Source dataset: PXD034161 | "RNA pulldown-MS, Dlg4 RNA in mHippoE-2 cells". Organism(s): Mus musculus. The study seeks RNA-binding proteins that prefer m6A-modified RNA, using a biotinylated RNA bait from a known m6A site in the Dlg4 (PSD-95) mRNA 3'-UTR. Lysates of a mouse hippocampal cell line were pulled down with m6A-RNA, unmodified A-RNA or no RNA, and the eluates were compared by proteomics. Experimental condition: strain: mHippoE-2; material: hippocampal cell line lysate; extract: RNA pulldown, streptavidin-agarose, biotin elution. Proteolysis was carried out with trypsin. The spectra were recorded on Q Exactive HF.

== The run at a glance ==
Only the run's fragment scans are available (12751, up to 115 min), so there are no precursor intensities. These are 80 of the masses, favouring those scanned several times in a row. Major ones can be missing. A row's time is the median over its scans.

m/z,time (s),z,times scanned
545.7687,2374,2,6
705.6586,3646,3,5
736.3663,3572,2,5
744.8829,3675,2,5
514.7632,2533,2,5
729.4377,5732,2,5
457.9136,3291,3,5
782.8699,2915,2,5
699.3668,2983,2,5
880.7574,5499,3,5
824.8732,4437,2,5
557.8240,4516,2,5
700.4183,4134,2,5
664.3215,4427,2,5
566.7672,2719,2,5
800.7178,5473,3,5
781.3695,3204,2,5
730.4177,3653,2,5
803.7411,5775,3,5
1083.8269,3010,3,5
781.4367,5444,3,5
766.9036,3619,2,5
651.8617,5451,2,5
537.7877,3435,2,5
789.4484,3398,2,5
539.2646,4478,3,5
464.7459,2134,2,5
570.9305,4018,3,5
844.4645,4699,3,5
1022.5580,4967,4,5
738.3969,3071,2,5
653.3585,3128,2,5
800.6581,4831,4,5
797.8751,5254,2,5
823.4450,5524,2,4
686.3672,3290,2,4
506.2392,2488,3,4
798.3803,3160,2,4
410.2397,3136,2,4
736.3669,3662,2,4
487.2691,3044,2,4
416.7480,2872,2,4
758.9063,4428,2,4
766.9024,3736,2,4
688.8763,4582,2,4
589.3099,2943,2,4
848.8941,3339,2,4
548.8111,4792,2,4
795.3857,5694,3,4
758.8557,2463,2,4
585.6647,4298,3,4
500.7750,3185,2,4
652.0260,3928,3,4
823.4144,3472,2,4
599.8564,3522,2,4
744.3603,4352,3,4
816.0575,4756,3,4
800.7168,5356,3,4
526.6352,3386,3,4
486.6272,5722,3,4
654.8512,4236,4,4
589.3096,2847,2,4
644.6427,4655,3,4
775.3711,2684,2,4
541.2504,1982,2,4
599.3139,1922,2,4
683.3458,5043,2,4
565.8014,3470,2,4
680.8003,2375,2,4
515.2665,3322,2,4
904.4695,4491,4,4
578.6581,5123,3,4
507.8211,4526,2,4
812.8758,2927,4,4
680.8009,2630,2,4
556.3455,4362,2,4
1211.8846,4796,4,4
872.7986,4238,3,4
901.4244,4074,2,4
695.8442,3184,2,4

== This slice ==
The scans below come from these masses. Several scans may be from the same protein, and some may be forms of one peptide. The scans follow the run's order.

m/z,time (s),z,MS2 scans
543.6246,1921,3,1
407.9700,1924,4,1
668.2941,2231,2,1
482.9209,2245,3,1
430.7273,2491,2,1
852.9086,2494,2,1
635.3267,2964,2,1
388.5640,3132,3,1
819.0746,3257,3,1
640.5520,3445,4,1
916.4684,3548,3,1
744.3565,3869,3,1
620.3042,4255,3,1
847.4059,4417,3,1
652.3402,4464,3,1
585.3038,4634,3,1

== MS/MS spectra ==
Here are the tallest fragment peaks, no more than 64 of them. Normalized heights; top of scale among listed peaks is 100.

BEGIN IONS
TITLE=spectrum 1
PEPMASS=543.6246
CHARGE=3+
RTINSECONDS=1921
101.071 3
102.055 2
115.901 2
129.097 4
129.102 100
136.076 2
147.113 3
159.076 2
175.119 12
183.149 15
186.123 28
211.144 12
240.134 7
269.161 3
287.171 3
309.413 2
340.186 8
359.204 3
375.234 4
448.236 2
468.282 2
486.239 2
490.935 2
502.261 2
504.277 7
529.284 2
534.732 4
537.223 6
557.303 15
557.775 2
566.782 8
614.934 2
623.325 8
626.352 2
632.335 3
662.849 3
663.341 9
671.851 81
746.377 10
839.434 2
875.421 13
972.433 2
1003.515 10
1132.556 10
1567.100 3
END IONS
Top candidate: TGKPLEKENQESLR
How sure: confident
Peaks accounted for: y1+ at 175.119; y3+ at 375.234; y4+ at 504.277; y5+ at 632.335; y6+ at 746.377; y7+ at 875.421; y8+ at 1003.515; y8++ at 502.261; y9+ at 1132.556; y9++ at 566.782; y10++ at 623.325; y11++ at 671.851; y11+++ at 448.236; y12+++ at 490.935; b2+ at 159.076; b3+ at 287.171; b6+ at 626.352; y9-H2O++ at 557.775; y11-H2O++ at 662.849; y11-NH3++ at 663.341; b3-H2O+ at 269.161; int PL-CO at 183.149; int GK at 186.123; int PL at 211.144; int PLE at 340.186; int KPLE at 468.282; imm(Q) at 101.071; imm(E) at 102.055

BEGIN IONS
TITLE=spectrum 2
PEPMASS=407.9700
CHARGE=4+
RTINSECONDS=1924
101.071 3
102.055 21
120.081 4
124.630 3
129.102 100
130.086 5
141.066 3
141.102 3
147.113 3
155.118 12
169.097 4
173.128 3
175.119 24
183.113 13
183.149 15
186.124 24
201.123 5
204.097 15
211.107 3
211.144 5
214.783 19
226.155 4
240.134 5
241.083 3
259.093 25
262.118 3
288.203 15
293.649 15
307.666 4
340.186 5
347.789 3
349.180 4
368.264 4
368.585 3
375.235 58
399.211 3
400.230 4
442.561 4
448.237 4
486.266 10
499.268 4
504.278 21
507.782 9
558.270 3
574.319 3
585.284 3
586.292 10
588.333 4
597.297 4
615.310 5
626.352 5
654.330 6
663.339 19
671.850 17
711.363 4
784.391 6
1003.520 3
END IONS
The same neutral mass as scan 1, in a different charge state and at about the same time. Recurring here: scan 1's b6+, y1+, y3+, y4+, y8+, y11++ and y11+++.
Top candidate: TGKPLEKENQESLR
How sure: confident
Peaks accounted for: y1+ at 175.119; y2+ at 288.203; y3+ at 375.235; y4+ at 504.278; y8+ at 1003.520; y11++ at 671.850; y11+++ at 448.237; b6+ at 626.352; b9++ at 499.268; y4-H2O+ at 486.266; y5-NH3+ at 615.310; y5-H2O++ at 307.666; y9-NH3++ at 558.270; y11-NH3++ at 663.339; b2-H2O+ at 141.066; int PLE at 340.186; int PLEKEN at 711.363; imm(Q) at 101.071; imm(E) at 102.055

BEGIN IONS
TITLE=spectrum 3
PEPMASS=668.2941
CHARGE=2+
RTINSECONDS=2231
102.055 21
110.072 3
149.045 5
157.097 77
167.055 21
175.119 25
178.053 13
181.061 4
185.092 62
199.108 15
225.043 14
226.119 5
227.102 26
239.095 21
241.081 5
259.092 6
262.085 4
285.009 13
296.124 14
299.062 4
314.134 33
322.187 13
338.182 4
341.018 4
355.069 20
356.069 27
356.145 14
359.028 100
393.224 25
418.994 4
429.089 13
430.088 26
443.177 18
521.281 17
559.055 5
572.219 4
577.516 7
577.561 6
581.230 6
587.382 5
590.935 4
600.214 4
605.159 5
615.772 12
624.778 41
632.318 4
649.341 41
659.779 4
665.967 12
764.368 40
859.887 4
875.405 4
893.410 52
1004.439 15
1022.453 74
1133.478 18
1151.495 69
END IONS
Top candidate: SPEEEDQQAFR
How sure: confident
Peaks accounted for: y1+ at 175.119; y2+ at 322.187; y3+ at 393.224; y4+ at 521.281; y5+ at 649.341; y6+ at 764.368; y7+ at 893.410; y8+ at 1022.453; y9+ at 1151.495; y10++ at 624.778; b2+ at 185.092; b3+ at 314.134; b4+ at 443.177; b5+ at 572.219; y5-NH3+ at 632.318; y7-H2O+ at 875.405; y8-H2O+ at 1004.439; y9-H2O+ at 1133.478; y10-H2O++ at 615.772; b3-H2O+ at 296.124; a2+ at 157.097; precursor-NH3++ at 659.779; int PE-CO at 199.108; int PE at 227.102; int EE-H2O at 241.081; int EE at 259.092; int PEE at 356.145; int PEEED at 600.214; imm(E) at 102.055

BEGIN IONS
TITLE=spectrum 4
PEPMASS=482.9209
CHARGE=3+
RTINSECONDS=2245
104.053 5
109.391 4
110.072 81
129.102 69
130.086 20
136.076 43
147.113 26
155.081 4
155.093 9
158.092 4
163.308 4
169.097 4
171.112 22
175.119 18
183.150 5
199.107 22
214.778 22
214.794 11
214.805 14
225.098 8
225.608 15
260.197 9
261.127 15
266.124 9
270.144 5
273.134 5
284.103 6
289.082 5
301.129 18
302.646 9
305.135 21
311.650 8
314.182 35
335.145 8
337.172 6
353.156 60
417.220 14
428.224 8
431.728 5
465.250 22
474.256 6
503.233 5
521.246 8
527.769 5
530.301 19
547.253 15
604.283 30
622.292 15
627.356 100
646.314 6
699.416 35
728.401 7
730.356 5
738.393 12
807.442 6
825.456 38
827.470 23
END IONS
Top candidate: HSQPATPTPLQNR
How sure: confident
Peaks accounted for: y1+ at 175.119; y3+ at 417.220; y4+ at 530.301; y5+ at 627.356; y5++ at 314.182; y6+ at 728.401; y7+ at 825.456; b2+ at 225.098; b3+ at 353.156; b4++ at 225.608; b5+ at 521.246; b5++ at 261.127; b6+ at 622.292; b6++ at 311.650; y1-NH3+ at 158.092; y7-H2O+ at 807.442; b3-H2O+ at 335.145; b5-H2O+ at 503.233; b6-H2O+ at 604.283; b6-H2O++ at 302.646; int PA at 169.097; int TP-CO at 171.112; int TP at 199.107; int PAT at 270.144; imm(H) at 110.072

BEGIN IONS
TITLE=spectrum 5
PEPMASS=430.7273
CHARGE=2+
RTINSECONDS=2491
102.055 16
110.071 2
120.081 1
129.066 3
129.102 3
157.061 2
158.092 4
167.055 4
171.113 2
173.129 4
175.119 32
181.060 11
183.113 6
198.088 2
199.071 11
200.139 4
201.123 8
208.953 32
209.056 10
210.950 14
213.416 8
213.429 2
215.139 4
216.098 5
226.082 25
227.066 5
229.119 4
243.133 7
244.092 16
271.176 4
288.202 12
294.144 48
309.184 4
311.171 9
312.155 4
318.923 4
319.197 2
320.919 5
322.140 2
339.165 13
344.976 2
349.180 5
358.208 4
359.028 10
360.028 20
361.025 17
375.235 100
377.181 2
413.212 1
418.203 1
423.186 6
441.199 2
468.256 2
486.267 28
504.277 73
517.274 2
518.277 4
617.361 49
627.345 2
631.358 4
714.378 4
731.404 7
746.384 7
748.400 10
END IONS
Top candidate: ENLESLR
How sure: confident
Peaks accounted for: y1+ at 175.119; y2+ at 288.202; y3+ at 375.235; y4+ at 504.277; y5+ at 617.361; y5++ at 309.184; y6+ at 731.404; b2+ at 244.092; y1-NH3+ at 158.092; y2-NH3+ at 271.176; y3-NH3+ at 358.208; y4-H2O+ at 486.267; y6-NH3+ at 714.378; b2-H2O+ at 226.082; b2-NH3+ at 227.066; b3-H2O+ at 339.165; a1+ at 102.055; a2+ at 216.098; int SL-CO at 173.129; int SL-H2O at 183.113; int SL at 201.123; int LE-CO at 215.139; int LE at 243.133

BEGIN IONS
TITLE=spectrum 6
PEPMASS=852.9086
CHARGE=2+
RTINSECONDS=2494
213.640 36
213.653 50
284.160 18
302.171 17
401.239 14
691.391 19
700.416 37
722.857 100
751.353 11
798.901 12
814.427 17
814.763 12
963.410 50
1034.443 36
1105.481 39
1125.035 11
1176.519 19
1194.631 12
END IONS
Top candidate: TSIVQAAAGGGTGGGSNN[Deamidated]GK
How sure: likely
Lower-ranked matches: TSIVQAAAGGGTGGGSN[Deamidated]NGK (unlikely)
These differ only in where the modification sits.
Peaks accounted for (best match): y12+ at 963.410; y13+ at 1034.443; y14+ at 1105.481; y15+ at 1176.519; b3+ at 302.171; b4+ at 401.239; b3-H2O+ at 284.160

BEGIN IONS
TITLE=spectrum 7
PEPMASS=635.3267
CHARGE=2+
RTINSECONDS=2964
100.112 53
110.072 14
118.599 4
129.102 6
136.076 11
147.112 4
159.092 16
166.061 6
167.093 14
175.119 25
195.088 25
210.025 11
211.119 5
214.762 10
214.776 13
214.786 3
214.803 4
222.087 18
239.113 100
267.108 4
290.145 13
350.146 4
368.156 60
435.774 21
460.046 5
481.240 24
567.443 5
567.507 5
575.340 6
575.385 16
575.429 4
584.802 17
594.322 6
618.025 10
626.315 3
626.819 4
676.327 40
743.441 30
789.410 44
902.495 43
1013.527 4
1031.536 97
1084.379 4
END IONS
Top candidate: THEILGSLEDR
How sure: confident
Peaks accounted for: y1+ at 175.119; y2+ at 290.145; y6+ at 676.327; y7+ at 789.410; y8+ at 902.495; y9+ at 1031.536; y10++ at 584.802; b2+ at 239.113; b3+ at 368.156; b4+ at 481.240; b5+ at 594.322; y9-H2O+ at 1013.527; b3-H2O+ at 350.146; a2+ at 211.119; precursor-H2O++ at 626.315; int HE at 267.108; imm(H) at 110.072; precursor-H2O++ M+1 at 626.819

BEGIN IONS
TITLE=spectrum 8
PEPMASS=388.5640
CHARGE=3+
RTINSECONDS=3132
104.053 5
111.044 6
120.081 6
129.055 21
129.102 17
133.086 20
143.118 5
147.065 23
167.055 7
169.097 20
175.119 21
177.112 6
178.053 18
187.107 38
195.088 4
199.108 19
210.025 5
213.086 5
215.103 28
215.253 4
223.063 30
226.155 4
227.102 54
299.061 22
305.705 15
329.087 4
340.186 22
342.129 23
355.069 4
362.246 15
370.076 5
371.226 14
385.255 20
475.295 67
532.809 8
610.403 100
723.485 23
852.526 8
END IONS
Top candidate: VDPELPKPLR
How sure: confident
Peaks accounted for: y1+ at 175.119; y3+ at 385.255; y5+ at 610.403; y5++ at 305.705; y6+ at 723.485; y6++ at 362.246; y7+ at 852.526; y8++ at 475.295; y9++ at 532.809; b2+ at 215.103; a2+ at 187.107; int PE-CO at 199.108; int DP at 213.086; int PK at 226.155; int PE at 227.102; int PEL at 340.186; int DPE at 342.129

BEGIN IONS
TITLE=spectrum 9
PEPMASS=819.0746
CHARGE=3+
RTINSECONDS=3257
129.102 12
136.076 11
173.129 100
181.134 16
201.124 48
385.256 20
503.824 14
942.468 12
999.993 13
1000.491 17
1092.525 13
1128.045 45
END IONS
Top candidate: SLAGQDQEEQKLEQETQQPLR
How sure: probable
Peaks accounted for: y3+ at 385.256; y15++ at 942.468; y16++ at 999.993; y18++ at 1092.525; y19++ at 1128.045; b2+ at 201.124; a2+ at 173.129; y16++ M+1 at 1000.491

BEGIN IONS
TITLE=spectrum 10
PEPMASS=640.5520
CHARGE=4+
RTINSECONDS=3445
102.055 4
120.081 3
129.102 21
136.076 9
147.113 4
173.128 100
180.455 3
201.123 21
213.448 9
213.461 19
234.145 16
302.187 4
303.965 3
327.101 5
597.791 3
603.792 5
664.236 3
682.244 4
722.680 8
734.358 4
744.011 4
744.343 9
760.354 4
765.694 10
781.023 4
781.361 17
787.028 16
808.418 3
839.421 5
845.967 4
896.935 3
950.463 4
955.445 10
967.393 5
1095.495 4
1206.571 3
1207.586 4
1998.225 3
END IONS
Top candidate: SLEGENHDPLSSVVKEEQM[Oxidation]AESK
How sure: probable
Peaks accounted for: y1+ at 147.113; y2+ at 234.145; y8+ at 967.393; y9+ at 1095.495; y10++ at 597.791; y13++ at 734.358; y15++ at 839.421; y16++ at 896.935; y20+++ at 744.011; y21+++ at 787.028; b2+ at 201.123; y1-H2O+ at 129.102; a2+ at 173.128; imm(E) at 102.055; y20+++ M+1 at 744.343

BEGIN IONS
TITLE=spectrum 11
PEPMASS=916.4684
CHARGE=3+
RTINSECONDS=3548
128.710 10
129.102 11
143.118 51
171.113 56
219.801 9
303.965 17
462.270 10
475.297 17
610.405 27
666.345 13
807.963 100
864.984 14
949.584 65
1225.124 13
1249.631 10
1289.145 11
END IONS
Top candidate: AVEDEQM[Oxidation]TVNPPEKVDPELPKPLR
How sure: possible
Peaks accounted for: y5+ at 610.405; y8+ at 949.584; y8++ at 475.297; y14++ at 807.963; y15++ at 864.984; y22++ at 1289.145; b2+ at 171.113; a2+ at 143.118; int PPEKVD at 666.345

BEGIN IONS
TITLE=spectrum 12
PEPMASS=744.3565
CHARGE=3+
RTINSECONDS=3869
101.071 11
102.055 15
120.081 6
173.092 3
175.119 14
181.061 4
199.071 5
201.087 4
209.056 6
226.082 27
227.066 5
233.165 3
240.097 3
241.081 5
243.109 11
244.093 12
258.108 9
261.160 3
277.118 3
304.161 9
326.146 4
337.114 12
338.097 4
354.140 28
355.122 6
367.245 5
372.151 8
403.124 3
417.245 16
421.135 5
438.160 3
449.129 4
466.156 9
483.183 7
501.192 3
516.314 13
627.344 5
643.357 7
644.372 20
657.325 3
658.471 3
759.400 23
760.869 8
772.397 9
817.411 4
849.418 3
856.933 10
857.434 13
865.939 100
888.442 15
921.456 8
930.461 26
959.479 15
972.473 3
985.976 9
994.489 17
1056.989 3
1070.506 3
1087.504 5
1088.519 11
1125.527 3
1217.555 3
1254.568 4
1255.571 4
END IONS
Top candidate: ENQEPLRFEEAEDQVLER
How sure: confident
Peaks accounted for: y1+ at 175.119; y2+ at 304.161; y3+ at 417.245; y4+ at 516.314; y5+ at 644.372; y6+ at 759.400; y7+ at 888.442; y8+ at 959.479; y9+ at 1088.519; y10+ at 1217.555; y12++ at 760.869; y13++ at 817.411; y14++ at 865.939; y15++ at 930.461; y16++ at 994.489; b2+ at 244.093; b3+ at 372.151; b4+ at 501.192; y5-NH3+ at 627.344; y9-H2O+ at 1070.506; y14-H2O++ at 856.933; y15-H2O++ at 921.456; y16-NH3++ at 985.976; b2-H2O+ at 226.082; b2-NH3+ at 227.066; b3-H2O+ at 354.140; b3-NH3+ at 355.122; b4-H2O+ at 483.183; b7-H2O+ at 849.418; b9-H2O+ at 1125.527; b10-H2O+ at 1254.568; a1+ at 102.055; int EA-CO at 173.092; int EA at 201.087; int QE-H2O at 240.097; int NQ at 243.109; int QE at 258.108; int FE at 277.118; int PLR at 367.245; int PLRFE at 643.357; int PLRFEE at 772.397; imm(Q) at 101.071; imm(F) at 120.081; y14-H2O++ M+1 at 857.434; b10-H2O+ M+1 at 1255.571

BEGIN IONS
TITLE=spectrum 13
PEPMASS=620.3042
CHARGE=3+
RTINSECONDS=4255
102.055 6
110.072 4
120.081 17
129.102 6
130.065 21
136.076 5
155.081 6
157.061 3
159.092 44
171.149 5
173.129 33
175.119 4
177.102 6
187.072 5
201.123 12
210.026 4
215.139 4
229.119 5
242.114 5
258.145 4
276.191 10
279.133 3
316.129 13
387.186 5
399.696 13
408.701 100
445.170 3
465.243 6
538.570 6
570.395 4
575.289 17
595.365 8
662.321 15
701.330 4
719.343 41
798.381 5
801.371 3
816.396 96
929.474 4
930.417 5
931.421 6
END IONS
Top candidate: SLGEVEWELPGSGSQQR
How sure: confident
Peaks accounted for: y1+ at 175.119; y5+ at 575.289; y6+ at 662.321; y7+ at 719.343; y8+ at 816.396; y8++ at 408.701; y9+ at 929.474; y9++ at 465.243; b2+ at 201.123; b3+ at 258.145; b4+ at 387.186; b7+ at 801.371; b8+ at 930.417; y7-H2O+ at 701.330; y8-H2O+ at 798.381; y8-H2O++ at 399.696; a2+ at 173.129; int PG at 155.081; int GE at 187.072; int EV at 229.119; int PGS at 242.114; int EW at 316.129; int EWE at 445.170; imm(E) at 102.055; imm(W) at 159.092; b8+ M+1 at 931.421

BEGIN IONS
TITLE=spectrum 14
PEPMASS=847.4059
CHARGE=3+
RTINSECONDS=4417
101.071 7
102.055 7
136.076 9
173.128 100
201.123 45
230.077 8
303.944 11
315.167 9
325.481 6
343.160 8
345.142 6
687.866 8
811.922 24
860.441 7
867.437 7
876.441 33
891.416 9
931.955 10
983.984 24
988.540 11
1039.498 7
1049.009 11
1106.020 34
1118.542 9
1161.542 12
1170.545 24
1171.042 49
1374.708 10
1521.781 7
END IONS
Top candidate: SLEDESQETFGSLEKENLESLR
How sure: probable
Peaks accounted for: y7+ at 860.441; y8+ at 988.540; y12+ at 1374.708; y12++ at 687.866; y13+ at 1521.781; y14++ at 811.922; y15++ at 876.441; y17++ at 983.984; y19++ at 1106.020; y20++ at 1170.545; b2+ at 201.123; y15-H2O++ at 867.437; y16-NH3++ at 931.955; y18-H2O++ at 1039.498; y20-H2O++ at 1161.542; a2+ at 173.128; int ESQ at 345.142; imm(Q) at 101.071; imm(E) at 102.055; y20++ M+1 at 1171.042

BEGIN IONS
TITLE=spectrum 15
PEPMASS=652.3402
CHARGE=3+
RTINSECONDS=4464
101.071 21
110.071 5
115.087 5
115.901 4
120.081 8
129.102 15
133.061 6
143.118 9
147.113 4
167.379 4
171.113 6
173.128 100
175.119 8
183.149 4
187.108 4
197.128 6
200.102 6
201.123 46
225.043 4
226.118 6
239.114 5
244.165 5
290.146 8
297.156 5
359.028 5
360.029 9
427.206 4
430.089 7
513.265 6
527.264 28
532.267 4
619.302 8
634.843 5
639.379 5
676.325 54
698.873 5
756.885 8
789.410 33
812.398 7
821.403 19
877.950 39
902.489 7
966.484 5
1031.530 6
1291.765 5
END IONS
Against scan 7, this peptide measures about 685.36 Da heavier. Shared peaks include scan 7's y1+, y2+, y6+, y7+, y8+ and y9+.
Top candidate: SLLEDKTHEILGSLEDR
How sure: confident
Peaks accounted for: y1+ at 175.119; y2+ at 290.146; y4+ at 532.267; y5+ at 619.302; y6+ at 676.325; y7+ at 789.410; y8+ at 902.489; y9+ at 1031.530; y13++ at 756.885; y14++ at 821.403; y15++ at 877.950; b2+ at 201.123; b9++ at 527.264; y14-H2O++ at 812.398; a2+ at 173.128; int LG-CO at 143.118; int LG at 171.113; int TH at 239.114; imm(H) at 110.071

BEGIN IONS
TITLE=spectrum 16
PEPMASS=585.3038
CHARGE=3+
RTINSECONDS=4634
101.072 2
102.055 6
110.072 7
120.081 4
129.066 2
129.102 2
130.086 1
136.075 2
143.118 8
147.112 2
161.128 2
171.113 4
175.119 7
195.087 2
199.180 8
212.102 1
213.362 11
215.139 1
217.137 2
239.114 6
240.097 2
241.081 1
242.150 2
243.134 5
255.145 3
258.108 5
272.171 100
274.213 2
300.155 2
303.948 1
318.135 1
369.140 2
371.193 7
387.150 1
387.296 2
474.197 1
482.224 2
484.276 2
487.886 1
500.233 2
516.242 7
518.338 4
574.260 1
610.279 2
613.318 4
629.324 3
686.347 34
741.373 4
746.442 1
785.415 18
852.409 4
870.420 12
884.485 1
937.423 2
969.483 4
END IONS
Top candidate: AGLELEQEVVGLEDPR
How sure: confident
Peaks accounted for: y1+ at 175.119; y2+ at 272.171; y4+ at 516.242; y5+ at 629.324; y6+ at 686.347; y7+ at 785.415; y8+ at 884.485; b2+ at 129.066; b3+ at 242.150; b4+ at 371.193; b5+ at 484.276; b6+ at 613.318; b7+ at 741.373; b8+ at 870.420; b9+ at 969.483; y2-NH3+ at 255.145; b8-H2O+ at 852.409; a2+ at 101.072; int GL-CO at 143.118; int GL at 171.113; int LE-CO at 215.139; int EQ-H2O at 240.097; int LE at 243.134; int EQ at 258.108; int GLE at 300.155; int EQE-H2O at 369.140; int EQE at 387.150; int ELEQ at 500.233; imm(E) at 102.055

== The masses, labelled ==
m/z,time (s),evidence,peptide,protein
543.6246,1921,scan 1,TGKPLEKENQESLR,Nes
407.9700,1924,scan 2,TGKPLEKENQESLR,Nes
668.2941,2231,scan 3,SPEEEDQQAFR,Nes
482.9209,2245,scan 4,HSQPATPTPLQNR,Pdlim7
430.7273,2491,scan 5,ENLESLR,Nes
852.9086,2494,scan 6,TSIVQAAAGGGTGGGSNN[Deamidated]GK (site uncertain),Pdlim7
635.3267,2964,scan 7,THEILGSLEDR,Nes
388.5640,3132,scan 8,VDPELPKPLR,Nes
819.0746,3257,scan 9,SLAGQDQEEQKLEQETQQPLR,Nes
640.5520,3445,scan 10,SLEGENHDPLSSVVKEEQM[Oxidation]AESK,Nes
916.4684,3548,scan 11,AVEDEQM[Oxidation]TVNPPEKVDPELPKPLR (uncertain),"Nes, if the peptide is right"
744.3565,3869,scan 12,ENQEPLRFEEAEDQVLER,Nes
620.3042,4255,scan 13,SLGEVEWELPGSGSQQR,Nes
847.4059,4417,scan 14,SLEDESQETFGSLEKENLESLR,Nes
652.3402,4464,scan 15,SLLEDKTHEILGSLEDR,Nes
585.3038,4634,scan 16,AGLELEQEVVGLEDPR,Nes

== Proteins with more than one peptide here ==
- Scans 1, 2, 3, 5, 7, 8, 9, 10, 12, 13, 14, 15 and 16: 12 peptides of Nestin (Nes, Q6P5H2). These scans cover residues 702-719, 731-741, 827-840, 907-923, 977-999, 1010-1052, 1067-1076, 1216-1232 and 1354-1369 of its 1864 residues. Scan 11 may belong here too.
- Scans 4 and 6: 2 peptides of PDZ and LIM domain protein 7 (Pdlim7, Q3TJD7). These scans cover residues 246-278 of its 457 residues.